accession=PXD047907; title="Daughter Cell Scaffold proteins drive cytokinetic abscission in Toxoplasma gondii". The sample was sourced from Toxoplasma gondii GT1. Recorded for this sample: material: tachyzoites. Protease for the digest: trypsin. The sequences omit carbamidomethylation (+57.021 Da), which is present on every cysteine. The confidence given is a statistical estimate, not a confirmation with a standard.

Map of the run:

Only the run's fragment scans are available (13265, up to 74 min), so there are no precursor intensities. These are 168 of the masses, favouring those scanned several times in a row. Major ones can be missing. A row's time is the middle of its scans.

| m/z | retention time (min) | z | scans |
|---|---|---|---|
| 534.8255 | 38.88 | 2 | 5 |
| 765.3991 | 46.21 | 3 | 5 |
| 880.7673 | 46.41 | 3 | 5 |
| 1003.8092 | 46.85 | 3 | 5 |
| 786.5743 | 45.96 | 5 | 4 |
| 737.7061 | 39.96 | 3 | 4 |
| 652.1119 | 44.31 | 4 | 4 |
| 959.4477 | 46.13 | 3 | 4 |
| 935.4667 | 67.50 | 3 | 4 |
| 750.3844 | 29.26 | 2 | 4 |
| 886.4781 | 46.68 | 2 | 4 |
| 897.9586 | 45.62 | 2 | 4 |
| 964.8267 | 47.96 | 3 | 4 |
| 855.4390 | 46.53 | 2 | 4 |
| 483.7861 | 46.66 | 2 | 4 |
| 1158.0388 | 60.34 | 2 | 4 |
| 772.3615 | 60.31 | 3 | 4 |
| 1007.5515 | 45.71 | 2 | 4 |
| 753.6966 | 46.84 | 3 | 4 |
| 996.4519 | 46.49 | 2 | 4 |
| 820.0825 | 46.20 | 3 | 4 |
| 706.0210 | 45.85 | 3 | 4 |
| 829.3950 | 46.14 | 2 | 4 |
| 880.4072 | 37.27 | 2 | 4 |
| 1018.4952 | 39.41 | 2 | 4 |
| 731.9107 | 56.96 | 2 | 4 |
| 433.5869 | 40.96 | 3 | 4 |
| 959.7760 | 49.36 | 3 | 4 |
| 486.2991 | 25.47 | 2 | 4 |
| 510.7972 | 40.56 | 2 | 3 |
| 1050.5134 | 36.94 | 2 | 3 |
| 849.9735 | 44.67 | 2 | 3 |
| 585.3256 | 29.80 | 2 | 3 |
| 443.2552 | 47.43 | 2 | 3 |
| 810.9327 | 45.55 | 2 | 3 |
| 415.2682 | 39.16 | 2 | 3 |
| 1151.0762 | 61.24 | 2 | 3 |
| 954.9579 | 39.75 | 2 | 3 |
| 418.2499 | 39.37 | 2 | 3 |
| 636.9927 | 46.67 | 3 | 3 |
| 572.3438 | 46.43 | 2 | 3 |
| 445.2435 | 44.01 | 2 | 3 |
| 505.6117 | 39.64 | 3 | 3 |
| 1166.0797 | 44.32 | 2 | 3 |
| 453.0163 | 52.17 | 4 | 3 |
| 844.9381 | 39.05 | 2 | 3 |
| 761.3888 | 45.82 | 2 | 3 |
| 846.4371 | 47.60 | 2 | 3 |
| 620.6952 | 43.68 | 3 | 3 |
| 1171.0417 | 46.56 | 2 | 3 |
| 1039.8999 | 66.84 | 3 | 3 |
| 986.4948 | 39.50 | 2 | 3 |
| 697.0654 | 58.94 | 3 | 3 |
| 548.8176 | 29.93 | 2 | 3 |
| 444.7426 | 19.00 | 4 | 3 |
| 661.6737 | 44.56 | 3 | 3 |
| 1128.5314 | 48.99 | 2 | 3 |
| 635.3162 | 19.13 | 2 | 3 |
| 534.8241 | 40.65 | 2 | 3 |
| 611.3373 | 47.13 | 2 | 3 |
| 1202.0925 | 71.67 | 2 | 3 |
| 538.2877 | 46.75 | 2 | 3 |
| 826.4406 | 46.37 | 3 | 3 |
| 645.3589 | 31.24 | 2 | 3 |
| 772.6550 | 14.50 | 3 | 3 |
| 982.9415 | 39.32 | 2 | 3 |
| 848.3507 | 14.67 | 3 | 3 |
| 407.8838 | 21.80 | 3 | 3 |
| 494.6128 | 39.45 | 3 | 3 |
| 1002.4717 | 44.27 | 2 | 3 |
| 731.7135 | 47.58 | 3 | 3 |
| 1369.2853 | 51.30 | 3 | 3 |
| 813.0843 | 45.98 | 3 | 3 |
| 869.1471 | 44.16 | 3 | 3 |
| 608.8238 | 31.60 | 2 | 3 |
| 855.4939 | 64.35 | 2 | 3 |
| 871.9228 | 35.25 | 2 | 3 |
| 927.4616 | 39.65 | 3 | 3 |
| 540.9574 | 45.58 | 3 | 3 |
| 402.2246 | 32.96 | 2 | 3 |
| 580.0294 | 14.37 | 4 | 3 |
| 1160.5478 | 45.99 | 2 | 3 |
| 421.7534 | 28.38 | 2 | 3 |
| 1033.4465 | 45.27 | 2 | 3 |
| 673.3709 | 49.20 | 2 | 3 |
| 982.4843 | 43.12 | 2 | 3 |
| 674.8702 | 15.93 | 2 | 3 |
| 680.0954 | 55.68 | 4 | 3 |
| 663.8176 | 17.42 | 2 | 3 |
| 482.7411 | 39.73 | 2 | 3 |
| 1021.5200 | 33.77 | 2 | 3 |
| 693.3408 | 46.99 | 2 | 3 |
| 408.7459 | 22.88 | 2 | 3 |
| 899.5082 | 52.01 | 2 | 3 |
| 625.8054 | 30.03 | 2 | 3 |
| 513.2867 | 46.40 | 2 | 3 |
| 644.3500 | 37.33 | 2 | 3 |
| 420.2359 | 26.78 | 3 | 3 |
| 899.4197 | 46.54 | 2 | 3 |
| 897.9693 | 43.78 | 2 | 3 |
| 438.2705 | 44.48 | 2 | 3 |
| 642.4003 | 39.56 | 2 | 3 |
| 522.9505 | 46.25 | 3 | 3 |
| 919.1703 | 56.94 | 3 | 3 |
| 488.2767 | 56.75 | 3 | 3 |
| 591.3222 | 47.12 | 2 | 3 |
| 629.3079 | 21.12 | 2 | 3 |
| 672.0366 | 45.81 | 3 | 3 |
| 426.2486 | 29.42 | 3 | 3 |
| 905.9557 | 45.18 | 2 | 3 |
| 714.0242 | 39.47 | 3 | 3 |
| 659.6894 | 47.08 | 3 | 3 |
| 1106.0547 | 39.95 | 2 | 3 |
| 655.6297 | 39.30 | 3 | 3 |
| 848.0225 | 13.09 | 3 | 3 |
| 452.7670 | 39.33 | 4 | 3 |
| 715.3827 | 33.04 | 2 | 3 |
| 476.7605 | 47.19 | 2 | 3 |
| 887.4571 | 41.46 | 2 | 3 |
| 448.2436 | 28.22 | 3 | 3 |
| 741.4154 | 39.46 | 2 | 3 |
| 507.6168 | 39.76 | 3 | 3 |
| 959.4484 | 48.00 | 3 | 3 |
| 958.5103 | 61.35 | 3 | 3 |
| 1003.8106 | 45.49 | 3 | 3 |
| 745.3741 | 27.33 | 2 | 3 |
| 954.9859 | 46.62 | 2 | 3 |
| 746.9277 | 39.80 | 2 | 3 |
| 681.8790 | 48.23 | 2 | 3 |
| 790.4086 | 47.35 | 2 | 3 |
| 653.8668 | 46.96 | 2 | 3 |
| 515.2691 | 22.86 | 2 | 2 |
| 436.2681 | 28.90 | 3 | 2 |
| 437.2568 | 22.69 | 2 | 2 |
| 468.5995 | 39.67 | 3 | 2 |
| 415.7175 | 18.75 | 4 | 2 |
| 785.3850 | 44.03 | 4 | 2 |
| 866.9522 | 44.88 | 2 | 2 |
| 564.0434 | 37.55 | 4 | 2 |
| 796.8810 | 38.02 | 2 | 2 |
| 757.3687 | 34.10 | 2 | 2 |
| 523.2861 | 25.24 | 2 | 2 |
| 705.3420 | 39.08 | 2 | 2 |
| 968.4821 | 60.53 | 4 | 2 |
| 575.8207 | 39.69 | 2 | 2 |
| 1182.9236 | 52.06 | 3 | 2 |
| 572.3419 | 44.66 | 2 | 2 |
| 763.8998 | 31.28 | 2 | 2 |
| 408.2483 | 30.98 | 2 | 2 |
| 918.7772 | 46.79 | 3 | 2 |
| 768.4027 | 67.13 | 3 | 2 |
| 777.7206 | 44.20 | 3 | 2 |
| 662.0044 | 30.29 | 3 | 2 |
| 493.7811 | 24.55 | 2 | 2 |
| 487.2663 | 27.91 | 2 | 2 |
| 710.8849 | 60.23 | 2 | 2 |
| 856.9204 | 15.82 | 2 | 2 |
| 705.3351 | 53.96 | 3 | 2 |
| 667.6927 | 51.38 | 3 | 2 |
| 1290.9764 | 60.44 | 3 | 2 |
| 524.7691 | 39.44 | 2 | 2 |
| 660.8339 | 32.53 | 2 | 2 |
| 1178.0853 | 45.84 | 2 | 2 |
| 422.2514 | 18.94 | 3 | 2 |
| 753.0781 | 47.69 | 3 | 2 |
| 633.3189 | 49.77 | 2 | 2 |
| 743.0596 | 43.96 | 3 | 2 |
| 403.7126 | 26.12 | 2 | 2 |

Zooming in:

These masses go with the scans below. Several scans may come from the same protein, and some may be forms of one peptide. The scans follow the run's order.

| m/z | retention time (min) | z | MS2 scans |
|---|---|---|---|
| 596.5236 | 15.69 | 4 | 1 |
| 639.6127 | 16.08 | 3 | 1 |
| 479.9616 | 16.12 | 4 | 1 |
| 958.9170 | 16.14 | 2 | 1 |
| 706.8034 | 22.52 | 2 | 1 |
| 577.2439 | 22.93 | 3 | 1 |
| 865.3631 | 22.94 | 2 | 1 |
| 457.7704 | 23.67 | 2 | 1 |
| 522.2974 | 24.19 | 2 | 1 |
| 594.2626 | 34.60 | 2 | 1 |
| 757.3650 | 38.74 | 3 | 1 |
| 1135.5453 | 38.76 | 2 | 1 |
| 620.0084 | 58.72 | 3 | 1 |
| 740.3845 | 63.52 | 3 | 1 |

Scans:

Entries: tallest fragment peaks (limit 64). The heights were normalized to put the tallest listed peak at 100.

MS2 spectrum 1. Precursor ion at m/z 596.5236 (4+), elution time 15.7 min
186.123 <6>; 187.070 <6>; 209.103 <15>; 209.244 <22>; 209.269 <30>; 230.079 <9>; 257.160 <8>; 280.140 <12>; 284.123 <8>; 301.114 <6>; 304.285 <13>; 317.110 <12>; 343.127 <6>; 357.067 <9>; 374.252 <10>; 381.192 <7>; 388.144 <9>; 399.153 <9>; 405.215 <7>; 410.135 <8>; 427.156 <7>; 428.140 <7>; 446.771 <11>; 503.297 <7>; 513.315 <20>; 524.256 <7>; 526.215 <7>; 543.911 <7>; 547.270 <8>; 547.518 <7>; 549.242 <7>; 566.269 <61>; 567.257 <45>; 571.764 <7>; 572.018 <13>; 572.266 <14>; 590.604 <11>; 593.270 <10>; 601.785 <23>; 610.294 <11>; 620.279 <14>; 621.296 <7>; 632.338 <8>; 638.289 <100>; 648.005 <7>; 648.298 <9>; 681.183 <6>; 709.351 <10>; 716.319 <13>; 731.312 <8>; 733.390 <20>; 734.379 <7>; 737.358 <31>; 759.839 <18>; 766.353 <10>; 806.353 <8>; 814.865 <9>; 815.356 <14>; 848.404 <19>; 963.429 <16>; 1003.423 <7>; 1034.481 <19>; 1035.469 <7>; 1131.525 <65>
Interpreted peaks:
| m/z | ion |
|---|---|
| 374.252 | y3 +ARK |
| 503.297 | y4 +E |
| 632.338 | y5 +E |
| 733.390 | y6 +T |
| 848.404 | y7 +D |
| 963.429 | y8 +D |
| 1034.481 | y9 +A |
| 1131.525 | y10 +P |
| 566.269 | y10 2+ |
| 601.785 | y11 2+ +A |
| 716.319 | y14 2+ +GGD |
| 759.839 | y15 2+ +S |
| 209.103 | b2 +AH |
| 280.140 | b3 +A |
| 381.192 | b4 +T |
| 567.257 | b6 +GE |
| 638.289 | b7 +A |
| 737.358 | b8 +V |
| 593.270 | y11-NH3 2+ |
| 814.865 | y16-H2O 2+ |
| 815.356 | y16-NH3 2+ |
| 549.242 | b6-H2O |
| 620.279 | b7-H2O |
| 610.294 | a7 |
| 187.070 | internal GE |
| 230.079 | internal GGD |
| 284.123 | internal DAP |
| 301.114 | internal GGDA |
| 317.110 | internal SGGD |
| 399.153 | internal PADD |
Leading candidate: AHATGEAVQSGGDAPADDTEEARK - near certain
Protein: Met-10+ like-protein (TGGT1_243280A, S7W0S3)

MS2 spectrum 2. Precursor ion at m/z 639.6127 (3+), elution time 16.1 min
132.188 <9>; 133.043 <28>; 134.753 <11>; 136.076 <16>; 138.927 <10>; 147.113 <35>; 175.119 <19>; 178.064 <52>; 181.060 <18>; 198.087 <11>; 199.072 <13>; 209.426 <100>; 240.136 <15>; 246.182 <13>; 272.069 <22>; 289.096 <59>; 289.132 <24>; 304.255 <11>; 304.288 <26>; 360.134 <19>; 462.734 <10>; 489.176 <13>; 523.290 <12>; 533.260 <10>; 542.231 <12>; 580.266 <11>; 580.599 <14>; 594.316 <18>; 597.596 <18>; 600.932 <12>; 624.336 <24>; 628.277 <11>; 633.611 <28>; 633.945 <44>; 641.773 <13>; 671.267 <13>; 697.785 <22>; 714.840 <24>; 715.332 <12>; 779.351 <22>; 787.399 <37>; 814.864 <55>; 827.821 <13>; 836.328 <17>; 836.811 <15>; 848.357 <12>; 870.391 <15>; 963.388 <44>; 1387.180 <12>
Interpreted peaks:
| m/z | ion |
|---|---|
| 147.113 | y1 +K |
| 246.182 | y2 +V |
| 523.290 | y4 +YN |
| 624.336 | y5 +T |
| 787.399 | y6 +Y |
| 462.734 | y7 2+ +H |
| 714.840 | y11 2+ |
| 779.351 | y12 2+ +E |
| 814.864 | y13 2+ +A |
| 289.096 | b2 +CQ |
| 360.134 | b3 +A |
| 489.176 | b4 +E |
| 697.785 | b11 2+ |
| 836.328 | b13 2+ +YN |
| 641.773 | y10-H2O 2+ |
| 870.391 | y14-NH3 2+ |
| 272.069 | b2-NH3 |
| 827.821 | b13-NH3 2+ |
| 133.043 | a1 |
| 633.611 | p-H2O 3+ |
| 633.945 | p-NH3 3+ |
| 136.076 | imm(Y) |
Leading candidate: CQAEKECSHYTYNVK - near certain
Protein: Micronemal protein 4 (MIC4, Q9XZH7)

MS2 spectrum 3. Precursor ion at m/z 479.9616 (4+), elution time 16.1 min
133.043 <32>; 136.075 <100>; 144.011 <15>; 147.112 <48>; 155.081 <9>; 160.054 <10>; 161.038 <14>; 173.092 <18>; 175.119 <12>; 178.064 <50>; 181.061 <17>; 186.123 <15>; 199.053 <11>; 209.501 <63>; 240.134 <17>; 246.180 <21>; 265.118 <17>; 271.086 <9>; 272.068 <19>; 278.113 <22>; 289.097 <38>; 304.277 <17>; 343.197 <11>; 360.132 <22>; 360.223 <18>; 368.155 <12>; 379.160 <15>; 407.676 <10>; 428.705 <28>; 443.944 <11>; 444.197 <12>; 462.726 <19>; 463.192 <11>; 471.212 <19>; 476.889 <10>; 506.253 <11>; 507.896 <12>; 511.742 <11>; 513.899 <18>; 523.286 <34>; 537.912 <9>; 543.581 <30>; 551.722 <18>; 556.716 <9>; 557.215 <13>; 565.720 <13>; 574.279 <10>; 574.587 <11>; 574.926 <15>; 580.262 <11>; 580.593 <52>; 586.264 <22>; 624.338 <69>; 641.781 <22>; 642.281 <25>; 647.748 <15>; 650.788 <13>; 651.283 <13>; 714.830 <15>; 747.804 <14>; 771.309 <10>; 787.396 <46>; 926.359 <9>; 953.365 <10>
Same neutral mass as scan 2, in a different charge state and at about the same time. The peaks in common include scan 2's b3, y1, y2, y4, y5, y6, y7 2+ and y11 2+.
Interpreted peaks:
| m/z | ion |
|---|---|
| 147.112 | y1 +K |
| 246.180 | y2 +V |
| 360.223 | y3 +N |
| 523.286 | y4 +Y |
| 624.338 | y5 +T |
| 787.396 | y6 +Y |
| 462.726 | y7 2+ +H |
| 506.253 | y8 2+ +S |
| 586.264 | y9 2+ +C |
| 650.788 | y10 2+ +E |
| 714.830 | y11 2+ +K |
| 476.889 | y11 3+ |
| 543.581 | y13 3+ +AE |
| 289.097 | b2 +CQ |
| 360.132 | b3 +A |
| 565.720 | b9 2+ |
| 343.197 | y3-NH3 |
| 641.781 | y10-H2O 2+ |
| 271.086 | b2-H2O |
| 272.068 | b2-NH3 |
| 556.716 | b9-H2O 2+ |
| 133.043 | a1 |
| 265.118 | internal YT |
| 278.113 | internal YN |
| 379.160 | internal TYN |
| 136.075 | imm(Y) |
| 642.281 | y10-H2O 2+ isotope |
| 651.283 | y10 2+ isotope |
Leading candidate: CQAEKECSHYTYNVK - near certain
Protein: Micronemal protein 4 (MIC4, Q9XZH7)

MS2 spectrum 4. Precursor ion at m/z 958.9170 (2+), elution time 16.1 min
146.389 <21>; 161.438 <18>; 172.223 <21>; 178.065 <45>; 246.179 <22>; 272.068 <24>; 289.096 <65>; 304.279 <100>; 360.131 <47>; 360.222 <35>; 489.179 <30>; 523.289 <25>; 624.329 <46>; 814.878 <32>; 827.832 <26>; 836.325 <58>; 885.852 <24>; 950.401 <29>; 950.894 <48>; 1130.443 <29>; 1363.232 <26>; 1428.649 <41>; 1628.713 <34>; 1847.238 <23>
The same neutral mass as scan 3, in a different charge state and at about the same time. Shared peaks include scan 3's b2, b3, y2, y3, y4 and y5.
Interpreted peaks:
| m/z | ion |
|---|---|
| 246.179 | y2 +VK |
| 360.222 | y3 +N |
| 523.289 | y4 +Y |
| 624.329 | y5 +T |
| 1428.649 | y11 |
| 1628.713 | y13 +AE |
| 814.878 | y13 2+ |
| 289.096 | b2 +CQ |
| 360.131 | b3 +A |
| 489.179 | b4 +E |
| 1130.443 | b9 |
| 836.325 | b13 2+ |
| 885.852 | b14 2+ +V |
| 272.068 | b2-NH3 |
| 827.832 | b13-NH3 2+ |
| 950.401 | p-NH3 2+ |
Leading candidate: CQAEKECSHYTYNVK - near certain
Protein: Micronemal protein 4 (MIC4, Q9XZH7)

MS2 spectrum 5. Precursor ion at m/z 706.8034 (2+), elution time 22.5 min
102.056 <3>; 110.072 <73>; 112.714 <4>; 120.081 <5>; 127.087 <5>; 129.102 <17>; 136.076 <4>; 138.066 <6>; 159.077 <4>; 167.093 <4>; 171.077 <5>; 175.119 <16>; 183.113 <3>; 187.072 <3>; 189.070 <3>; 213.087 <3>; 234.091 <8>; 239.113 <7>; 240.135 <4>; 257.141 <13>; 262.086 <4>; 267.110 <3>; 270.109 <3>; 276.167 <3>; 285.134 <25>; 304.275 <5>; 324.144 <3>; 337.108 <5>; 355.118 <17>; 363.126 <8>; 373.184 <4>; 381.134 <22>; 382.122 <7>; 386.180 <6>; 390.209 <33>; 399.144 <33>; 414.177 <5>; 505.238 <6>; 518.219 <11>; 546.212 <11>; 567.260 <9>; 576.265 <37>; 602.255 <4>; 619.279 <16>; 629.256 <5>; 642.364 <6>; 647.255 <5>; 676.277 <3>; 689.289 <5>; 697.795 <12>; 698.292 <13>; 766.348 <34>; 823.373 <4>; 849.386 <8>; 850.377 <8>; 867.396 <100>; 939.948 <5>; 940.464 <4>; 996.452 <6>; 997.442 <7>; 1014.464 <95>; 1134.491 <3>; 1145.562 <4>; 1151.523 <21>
Interpreted peaks:
| m/z | ion |
|---|---|
| 175.119 | y1 +R |
| 276.167 | y2 +T |
| 390.209 | y3 +N |
| 505.238 | y4 +D |
| 619.279 | y5 +N |
| 766.348 | y6 +F |
| 867.396 | y7 +T |
| 1014.464 | y8 +F |
| 1151.523 | y9 +H |
| 576.265 | y9 2+ |
| 262.086 | b2 +CT |
| 399.144 | b3 +H |
| 546.212 | b4 +F |
| 647.255 | b5 +T |
| 373.184 | y3-NH3 |
| 602.255 | y5-NH3 |
| 849.386 | y7-H2O |
| 850.377 | y7-NH3 |
| 996.452 | y8-H2O |
| 997.442 | y8-NH3 |
| 1134.491 | y9-NH3 |
| 567.260 | y9-H2O 2+ |
| 381.134 | b3-H2O |
| 629.256 | b5-H2O |
| 234.091 | a2 |
| 518.219 | a4 |
| 697.795 | p-H2O 2+ |
| 698.292 | p-NH3 2+ |
| 239.113 | internal TH |
| 257.141 | internal HF-CO |
| 285.134 | internal HF |
| 386.180 | internal THF |
| 110.072 | imm(H) |
| 120.081 | imm(F) |
Leading candidate: CTHFTFNDNTR - near certain
Protein: Micronemal protein 4 (MIC4, Q9XZH7)

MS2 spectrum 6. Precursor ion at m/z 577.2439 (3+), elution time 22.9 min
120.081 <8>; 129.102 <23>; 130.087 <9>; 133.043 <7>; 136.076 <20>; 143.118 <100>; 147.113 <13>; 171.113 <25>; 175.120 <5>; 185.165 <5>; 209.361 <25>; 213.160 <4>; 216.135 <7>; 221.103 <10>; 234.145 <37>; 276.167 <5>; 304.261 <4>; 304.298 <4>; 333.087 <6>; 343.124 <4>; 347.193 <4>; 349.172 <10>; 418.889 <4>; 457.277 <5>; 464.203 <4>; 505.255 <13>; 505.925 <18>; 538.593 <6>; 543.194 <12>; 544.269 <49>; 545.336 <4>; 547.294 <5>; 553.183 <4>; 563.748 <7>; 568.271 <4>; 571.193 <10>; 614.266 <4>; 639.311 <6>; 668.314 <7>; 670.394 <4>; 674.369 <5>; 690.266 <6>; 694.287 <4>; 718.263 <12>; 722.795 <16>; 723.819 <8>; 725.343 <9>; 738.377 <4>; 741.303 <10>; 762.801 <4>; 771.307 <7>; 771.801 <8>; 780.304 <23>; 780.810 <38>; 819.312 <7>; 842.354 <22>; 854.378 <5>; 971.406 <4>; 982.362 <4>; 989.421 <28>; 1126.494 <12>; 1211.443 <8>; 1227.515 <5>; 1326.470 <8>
Interpreted peaks:
| m/z | ion |
|---|---|
| 147.113 | y1 +K |
| 234.145 | y2 +S |
| 349.172 | y3 +D |
| 464.203 | y4 +D |
| 842.354 | y7 +TYN |
| 1126.494 | y9 +HF |
| 563.748 | y9 2+ |
| 1227.515 | y10 +T |
| 614.266 | y10 2+ |
| 694.287 | y11 2+ +C |
| 722.795 | y12 2+ +G |
| 780.304 | y13 2+ +D |
| 171.113 | b2 +AV |
| 741.303 | b7 |
| 989.421 | b9 +FT |
| 129.102 | y1-H2O |
| 130.087 | y1-NH3 |
| 216.135 | y2-H2O |
| 771.307 | y13-H2O 2+ |
| 771.801 | y13-NH3 2+ |
| 971.406 | b9-H2O |
| 143.118 | a2 |
| 333.087 | internal DGC |
| 120.081 | imm(F) |
| 133.043 | imm(C(cam)) |
| 136.076 | imm(Y) |
| 780.810 | y13 2+ isotope |
Leading candidate: AVDGCTHFTYNDDSK - near certain
Protein: Micronemal protein 4 (MIC4, Q9XZH7)

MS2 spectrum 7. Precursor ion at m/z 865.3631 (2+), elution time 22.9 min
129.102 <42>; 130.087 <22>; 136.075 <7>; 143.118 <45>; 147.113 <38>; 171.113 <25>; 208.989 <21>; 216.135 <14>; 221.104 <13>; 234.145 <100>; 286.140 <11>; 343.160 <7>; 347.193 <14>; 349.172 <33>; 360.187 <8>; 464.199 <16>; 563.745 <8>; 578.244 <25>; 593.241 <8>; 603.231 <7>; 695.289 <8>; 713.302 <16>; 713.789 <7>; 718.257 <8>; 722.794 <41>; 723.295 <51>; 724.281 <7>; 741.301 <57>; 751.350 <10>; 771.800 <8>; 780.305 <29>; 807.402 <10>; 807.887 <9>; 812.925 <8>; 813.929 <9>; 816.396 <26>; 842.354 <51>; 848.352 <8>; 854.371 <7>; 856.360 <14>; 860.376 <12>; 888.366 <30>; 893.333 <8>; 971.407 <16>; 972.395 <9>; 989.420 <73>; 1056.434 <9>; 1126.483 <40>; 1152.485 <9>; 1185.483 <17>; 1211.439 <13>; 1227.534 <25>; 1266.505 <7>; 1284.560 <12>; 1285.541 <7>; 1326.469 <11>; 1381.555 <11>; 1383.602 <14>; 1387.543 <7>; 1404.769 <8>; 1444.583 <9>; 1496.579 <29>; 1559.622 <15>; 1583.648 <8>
Same neutral mass as scan 6, at another charge and at about the same time. The peaks in common include scan 6's y3, y4, y7, y9, y9 2+, y10, y12 2+ and y13 2+.
Interpreted peaks:
| m/z | ion |
|---|---|
| 147.113 | y1 +K |
| 234.145 | y2 +S |
| 349.172 | y3 +D |
| 464.199 | y4 +D |
| 578.244 | y5 +N |
| 842.354 | y7 +TY |
| 1126.483 | y9 +HF |
| 563.745 | y9 2+ |
| 1227.534 | y10 +T |
| 1444.583 | y12 +GC |
| 722.794 | y12 2+ |
| 1559.622 | y13 +D |
| 780.305 | y13 2+ |
| 171.113 | b2 +AV |
| 286.140 | b3 +D |
| 343.160 | b4 +G |
| 741.301 | b7 +CTH |
| 888.366 | b8 +F |
| 989.420 | b9 +T |
| 1152.485 | b10 +Y |
| 1381.555 | b12 +ND |
| 1496.579 | b13 +D |
| 129.102 | y1-H2O |
| 130.087 | y1-NH3 |
| 216.135 | y2-H2O |
| 724.281 | y6-NH3 |
| 972.395 | y8-NH3 |
| 713.789 | y12-H2O 2+ |
| 771.800 | y13-NH3 2+ |
| 723.295 | b7-H2O |
| 971.407 | b9-H2O |
| 143.118 | a2 |
| 713.302 | a7 |
| 860.376 | a8 |
| 856.360 | p-H2O 2+ |
| 136.075 | imm(Y) |
Leading candidate: AVDGCTHFTYNDDSK - near certain
Protein: Micronemal protein 4 (MIC4, Q9XZH7)

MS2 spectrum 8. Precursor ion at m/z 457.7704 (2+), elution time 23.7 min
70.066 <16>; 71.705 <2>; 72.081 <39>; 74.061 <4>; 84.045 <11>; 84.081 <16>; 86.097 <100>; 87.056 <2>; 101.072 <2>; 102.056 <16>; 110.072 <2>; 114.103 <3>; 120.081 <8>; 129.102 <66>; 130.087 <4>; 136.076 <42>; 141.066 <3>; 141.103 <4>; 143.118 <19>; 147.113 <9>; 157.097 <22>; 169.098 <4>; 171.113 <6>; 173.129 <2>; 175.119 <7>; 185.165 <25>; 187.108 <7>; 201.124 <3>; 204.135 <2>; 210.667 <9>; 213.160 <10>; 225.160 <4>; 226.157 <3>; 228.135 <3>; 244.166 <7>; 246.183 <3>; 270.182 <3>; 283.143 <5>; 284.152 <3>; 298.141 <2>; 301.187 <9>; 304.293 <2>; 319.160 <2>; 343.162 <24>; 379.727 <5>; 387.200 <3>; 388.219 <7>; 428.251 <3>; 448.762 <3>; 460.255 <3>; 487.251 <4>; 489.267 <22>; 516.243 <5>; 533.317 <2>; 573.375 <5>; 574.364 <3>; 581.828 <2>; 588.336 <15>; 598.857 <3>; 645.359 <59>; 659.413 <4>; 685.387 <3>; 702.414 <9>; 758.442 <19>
Interpreted peaks:
| m/z | ion |
|---|---|
| 147.113 | y1 +K |
| 244.166 | y2 +P |
| 301.187 | y3 +G |
| 388.219 | y4 +S |
| 489.267 | y5 +T |
| 588.336 | y6 +V |
| 645.359 | y7 +G |
| 758.442 | y8 +L |
| 379.727 | y8 2+ |
| 157.097 | b2 +GV |
| 270.182 | b3 +L |
| 130.087 | y1-NH3 |
| 226.157 | y2-H2O |
| 129.102 | a2 |
| 448.762 | p-H2O 2+ |
| 143.118 | internal LG-CO |
| 171.113 | internal LG |
| 173.129 | internal VT-CO |
| 185.165 | internal VL-CO |
| 201.124 | internal VT |
| 213.160 | internal VL |
| 343.162 | internal TSGP |
| 70.066 | imm(P) |
| 72.081 | imm(V) |
| 74.061 | imm(T) |
| 84.081 | imm(K-NH3) |
| 86.097 | imm(L/I) |
Leading candidate: GVLGVTSGPK - near certain
Protein: Micronemal protein 4 (MIC4, Q9XZH7)

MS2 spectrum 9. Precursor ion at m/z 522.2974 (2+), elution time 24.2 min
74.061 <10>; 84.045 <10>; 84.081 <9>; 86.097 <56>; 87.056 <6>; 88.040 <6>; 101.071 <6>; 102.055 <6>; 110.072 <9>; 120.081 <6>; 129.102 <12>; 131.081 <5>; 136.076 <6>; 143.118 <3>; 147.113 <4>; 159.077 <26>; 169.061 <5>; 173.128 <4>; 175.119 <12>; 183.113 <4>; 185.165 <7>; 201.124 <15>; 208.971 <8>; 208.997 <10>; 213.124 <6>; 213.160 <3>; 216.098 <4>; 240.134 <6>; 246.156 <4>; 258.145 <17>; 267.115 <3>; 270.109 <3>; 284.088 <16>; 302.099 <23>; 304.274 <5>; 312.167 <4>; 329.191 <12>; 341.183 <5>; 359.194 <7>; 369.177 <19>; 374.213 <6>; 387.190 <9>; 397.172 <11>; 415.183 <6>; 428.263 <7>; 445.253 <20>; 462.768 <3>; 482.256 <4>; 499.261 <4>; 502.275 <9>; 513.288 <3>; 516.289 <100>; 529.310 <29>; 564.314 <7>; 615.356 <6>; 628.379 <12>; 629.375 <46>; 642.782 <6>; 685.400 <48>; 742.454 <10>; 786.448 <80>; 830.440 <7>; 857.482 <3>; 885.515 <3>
Interpreted peaks:
| m/z | ion |
|---|---|
| 175.119 | y1 +R |
| 329.191 | y3 +GP |
| 428.263 | y4 +V |
| 529.310 | y5 +T |
| 628.379 | y6 +V |
| 685.400 | y7 +G |
| 786.448 | y8 +T |
| 885.515 | y9 +V |
| 159.077 | b2 +TG |
| 258.145 | b3 +V |
| 359.194 | b4 +T |
| 312.167 | y3-NH3 |
| 462.768 | y10-H2O 2+ |
| 240.134 | b3-H2O |
| 341.183 | b4-H2O |
| 74.061 | a1 |
| 131.081 | a2 |
| 513.288 | p-H2O 2+ |
Leading candidate: TGVTGVTVGPR - near certain
Protein: Micronemal protein 4 (MIC4, Q9XZH7)
Likely interfering peptide: EGDLIAAQAR, charge 2, m/z 522.28; its peaks: y2 246.156, b3 302.099, y3 374.213, b4 415.183, y4 445.253, y5 516.289, y6 629.375, y7 742.454, y8 857.482

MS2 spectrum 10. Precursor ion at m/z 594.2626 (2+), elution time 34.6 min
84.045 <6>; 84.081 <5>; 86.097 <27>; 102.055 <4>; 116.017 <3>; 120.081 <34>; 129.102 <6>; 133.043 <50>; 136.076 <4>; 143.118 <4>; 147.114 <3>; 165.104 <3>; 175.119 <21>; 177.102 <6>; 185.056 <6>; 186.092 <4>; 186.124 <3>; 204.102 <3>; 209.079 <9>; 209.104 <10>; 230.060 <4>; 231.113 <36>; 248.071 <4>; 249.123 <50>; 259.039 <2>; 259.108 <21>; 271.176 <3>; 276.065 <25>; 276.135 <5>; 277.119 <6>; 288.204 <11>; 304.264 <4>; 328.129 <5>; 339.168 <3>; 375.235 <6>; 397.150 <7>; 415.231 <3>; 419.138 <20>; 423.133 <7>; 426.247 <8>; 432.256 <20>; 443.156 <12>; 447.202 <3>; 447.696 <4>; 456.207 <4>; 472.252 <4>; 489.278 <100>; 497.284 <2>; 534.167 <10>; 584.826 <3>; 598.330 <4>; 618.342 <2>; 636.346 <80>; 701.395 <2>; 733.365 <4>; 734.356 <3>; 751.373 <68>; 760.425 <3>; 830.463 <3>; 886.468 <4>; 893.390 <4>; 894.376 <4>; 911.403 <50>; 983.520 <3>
Interpreted peaks:
| m/z | ion |
|---|---|
| 175.119 | y1 +R |
| 288.204 | y2 +I |
| 375.235 | y3 +S |
| 432.256 | y4 +G |
| 489.278 | y5 +G |
| 636.346 | y6 +F |
| 751.373 | y7 +D |
| 911.403 | y8 +C |
| 456.207 | y8 2+ |
| 277.119 | b2 +EF |
| 271.176 | y2-NH3 |
| 415.231 | y4-NH3 |
| 472.252 | y5-NH3 |
| 618.342 | y6-H2O |
| 733.365 | y7-H2O |
| 893.390 | y8-H2O |
| 894.376 | y8-NH3 |
| 447.202 | y8-H2O 2+ |
| 447.696 | y8-NH3 2+ |
| 259.108 | b2-H2O |
| 419.138 | b3-H2O |
| 534.167 | b4-H2O |
| 102.055 | a1 |
| 249.123 | a2 |
| 248.071 | internal CD-CO |
| 276.065 | internal CD |
| 423.133 | internal FCD |
| 84.045 | imm(E-H2O) |
| 86.097 | imm(L/I) |
| 120.081 | imm(F) |
| 133.043 | imm(C(cam)) |
Leading candidate: EFCDFGGSIR - near certain
Protein: Micronemal protein 4 (MIC4, Q9XZH7)

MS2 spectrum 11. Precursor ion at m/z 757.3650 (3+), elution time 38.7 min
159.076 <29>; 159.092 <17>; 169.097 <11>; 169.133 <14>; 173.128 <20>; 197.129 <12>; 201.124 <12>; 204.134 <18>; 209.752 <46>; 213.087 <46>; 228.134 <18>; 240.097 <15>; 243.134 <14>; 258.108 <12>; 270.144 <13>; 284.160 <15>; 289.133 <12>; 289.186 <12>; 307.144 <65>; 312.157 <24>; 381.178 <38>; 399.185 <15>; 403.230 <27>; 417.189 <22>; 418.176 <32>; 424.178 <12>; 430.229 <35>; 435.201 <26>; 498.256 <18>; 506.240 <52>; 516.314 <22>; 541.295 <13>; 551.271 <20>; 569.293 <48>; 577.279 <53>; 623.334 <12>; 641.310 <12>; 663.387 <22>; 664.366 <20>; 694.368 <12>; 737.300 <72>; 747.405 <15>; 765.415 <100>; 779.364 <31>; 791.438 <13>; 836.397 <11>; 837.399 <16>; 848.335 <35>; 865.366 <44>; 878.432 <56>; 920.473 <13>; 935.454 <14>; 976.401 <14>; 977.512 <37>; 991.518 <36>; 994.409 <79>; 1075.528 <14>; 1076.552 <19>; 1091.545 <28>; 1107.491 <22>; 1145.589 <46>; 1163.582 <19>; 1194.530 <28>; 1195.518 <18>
Interpreted peaks:
| m/z | ion |
|---|---|
| 307.144 | y2 +CK |
| 435.201 | y3 +Q |
| 506.240 | y4 +A |
| 577.279 | y5 +A |
| 737.300 | y6 +C |
| 865.366 | y7 +Q |
| 994.409 | y8 +E |
| 1107.491 | y9 +L |
| 1194.530 | y10 +S |
| 169.097 | b2 +AP |
| 270.144 | b3 +T |
| 569.293 | b6 +IGE |
| 765.415 | b8 +PV |
| 1076.552 | b11 +PDV |
| 1163.582 | b12 +S |
| 289.133 | y2-H2O |
| 417.189 | y3-H2O |
| 418.176 | y3-NH3 |
| 848.335 | y7-NH3 |
| 976.401 | y8-H2O |
| 747.405 | b8-H2O |
| 1145.589 | b12-H2O |
| 541.295 | a6 |
| 169.133 | internal PV-CO |
| 173.128 | internal SL-CO |
| 197.129 | internal PV |
| 201.124 | internal SL |
| 213.087 | internal PD |
| 240.097 | internal EQ-H2O |
| 243.134 | internal LE |
| 258.108 | internal EQ |
| 312.157 | internal VPD |
| 399.185 | internal PDVS |
| 498.256 | internal PTIGE |
| 641.310 | internal PDVSLE |
Leading candidate: APTIGEPVPDVSLEQCAAQCK - near certain
Protein: Micronemal protein 4 (MIC4, Q9XZH7)

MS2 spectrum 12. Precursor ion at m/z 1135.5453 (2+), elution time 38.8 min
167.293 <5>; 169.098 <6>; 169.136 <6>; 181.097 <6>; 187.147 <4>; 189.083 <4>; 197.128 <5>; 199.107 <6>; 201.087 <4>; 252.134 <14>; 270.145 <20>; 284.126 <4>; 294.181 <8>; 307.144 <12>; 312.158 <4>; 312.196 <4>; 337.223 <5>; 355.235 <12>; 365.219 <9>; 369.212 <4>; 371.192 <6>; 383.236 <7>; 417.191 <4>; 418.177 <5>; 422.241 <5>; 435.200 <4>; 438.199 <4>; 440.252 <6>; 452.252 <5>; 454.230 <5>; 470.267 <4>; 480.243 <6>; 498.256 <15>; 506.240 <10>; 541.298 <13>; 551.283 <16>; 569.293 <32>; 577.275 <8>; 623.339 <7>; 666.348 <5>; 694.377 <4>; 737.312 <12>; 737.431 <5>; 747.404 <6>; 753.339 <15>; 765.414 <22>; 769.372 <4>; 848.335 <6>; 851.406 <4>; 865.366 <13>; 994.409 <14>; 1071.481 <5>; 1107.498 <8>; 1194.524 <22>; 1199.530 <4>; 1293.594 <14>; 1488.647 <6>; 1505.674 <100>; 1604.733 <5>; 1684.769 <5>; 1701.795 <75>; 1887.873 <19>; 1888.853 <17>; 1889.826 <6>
Same neutral mass as scan 11, in a different charge state and at about the same time. Recurring here: scan 11's y3, y4, y5, y6, y7, y8, y9 and y10.
Interpreted peaks:
| m/z | ion |
|---|---|
| 307.144 | y2 +CK |
| 435.200 | y3 +Q |
| 506.240 | y4 +A |
| 577.275 | y5 +A |
| 737.312 | y6 +C |
| 865.366 | y7 +Q |
| 994.409 | y8 +E |
| 1107.498 | y9 +L |
| 1194.524 | y10 +S |
| 1293.594 | y11 +V |
| 1505.674 | y13 +PD |
| 753.339 | y13 2+ |
| 1604.733 | y14 +V |
| 1701.795 | y15 +P |
| 851.406 | y15 2+ |
| 1887.873 | y17 +GE |
| 169.098 | b2 +AP |
| 270.145 | b3 +T |
| 440.252 | b5 +IG |
| 569.293 | b6 +E |
| 666.348 | b7 +P |
| 765.414 | b8 +V |
| 417.191 | y3-H2O |
| 418.177 | y3-NH3 |
| 848.335 | y7-NH3 |
| 1488.647 | y13-NH3 |
| 1684.769 | y15-NH3 |
| 252.134 | b3-H2O |
| 365.219 | b4-H2O |
| 422.241 | b5-H2O |
| 551.283 | b6-H2O |
| 747.404 | b8-H2O |
| 541.298 | a6 |
| 181.097 | internal PT-H2O |
| 197.128 | internal PV |
| 199.107 | internal PT |
| 284.126 | internal GEP |
| 294.181 | internal PVP |
| 312.158 | internal VPD |
| 369.212 | internal PTIG |
| 371.192 | internal LEQ |
| 498.256 | internal PTIGE |
Leading candidate: APTIGEPVPDVSLEQCAAQCK - near certain
Protein: Micronemal protein 4 (MIC4, Q9XZH7)

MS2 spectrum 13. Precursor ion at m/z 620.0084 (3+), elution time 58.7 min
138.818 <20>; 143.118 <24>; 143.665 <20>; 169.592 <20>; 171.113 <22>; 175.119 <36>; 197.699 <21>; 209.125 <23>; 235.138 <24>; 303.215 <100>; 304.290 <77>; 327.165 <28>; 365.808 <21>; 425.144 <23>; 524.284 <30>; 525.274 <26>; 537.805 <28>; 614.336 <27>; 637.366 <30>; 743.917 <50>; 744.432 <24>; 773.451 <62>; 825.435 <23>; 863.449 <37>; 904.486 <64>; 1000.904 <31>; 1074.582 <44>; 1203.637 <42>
Interpreted peaks:
| m/z | ion |
|---|---|
| 175.119 | y1 +R |
| 303.215 | y2 +K |
| 773.451 | y6 |
| 904.486 | y7 +M |
| 1074.582 | y9 +GL |
| 537.805 | y9 2+ |
| 1203.637 | y10 +E |
| 743.917 | y13 2+ +GIL |
| 524.284 | b6-H2O |
| 525.274 | b6-NH3 |
| 637.366 | b7-H2O |
| 614.336 | p-NH3 3+ |
| 143.118 | internal GI-CO |
| 171.113 | internal GI |
Leading candidate: QGSVGILEGLMELLDKR - very likely
Protein: 2-(3-amino-3-carboxypropyl)histidine synthase subunit 1 (TGGT1_261060, S7WEE2)

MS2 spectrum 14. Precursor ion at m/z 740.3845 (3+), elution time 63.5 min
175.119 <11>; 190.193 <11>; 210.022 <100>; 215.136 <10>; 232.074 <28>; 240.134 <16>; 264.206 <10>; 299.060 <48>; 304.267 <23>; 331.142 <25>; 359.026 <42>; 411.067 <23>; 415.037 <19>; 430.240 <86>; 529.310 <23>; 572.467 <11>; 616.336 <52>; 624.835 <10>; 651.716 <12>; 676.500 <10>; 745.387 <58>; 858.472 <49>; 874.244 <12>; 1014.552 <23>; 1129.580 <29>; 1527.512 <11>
Interpreted peaks: no ion series assigned
Leading candidate: none found

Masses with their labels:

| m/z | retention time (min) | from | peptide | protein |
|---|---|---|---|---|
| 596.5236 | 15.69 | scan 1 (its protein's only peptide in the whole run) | AHATGEAVQSGGDAPADDTEEARK | Met-10+ like-protein (S7W0S3) (rests on one peptide) |
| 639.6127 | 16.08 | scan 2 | CQAEKECSHYTYNVK | MIC4 |
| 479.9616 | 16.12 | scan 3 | CQAEKECSHYTYNVK | MIC4 |
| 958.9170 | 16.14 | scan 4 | CQAEKECSHYTYNVK | MIC4 |
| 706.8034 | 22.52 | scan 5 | CTHFTFNDNTR | MIC4 |
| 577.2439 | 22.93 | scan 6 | AVDGCTHFTYNDDSK | MIC4 |
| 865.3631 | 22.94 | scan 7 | AVDGCTHFTYNDDSK | MIC4 |
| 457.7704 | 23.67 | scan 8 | GVLGVTSGPK | MIC4 |
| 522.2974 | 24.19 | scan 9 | TGVTGVTVGPR | MIC4 |
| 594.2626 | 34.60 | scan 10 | EFCDFGGSIR | MIC4 |
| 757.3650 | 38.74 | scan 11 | APTIGEPVPDVSLEQCAAQCK | MIC4 |
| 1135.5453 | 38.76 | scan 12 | APTIGEPVPDVSLEQCAAQCK | MIC4 |
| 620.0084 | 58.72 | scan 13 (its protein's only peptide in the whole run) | QGSVGILEGLMELLDKR | 2-(3-amino-3-carboxypropyl)histidine synthase subunit 1 (S7WEE2) (rests on one peptide) |
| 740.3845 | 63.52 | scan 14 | unlabelled | - |

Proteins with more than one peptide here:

- Scans 2, 3, 4, 5, 6, 7, 8, 9, 10, 11 and 12: 7 peptides of Micronemal protein 4 (MIC4, Q9XZH7). These scans cover residues 78-113, 202-211, 267-277, 367-387 and 448-462 of its 580 residues.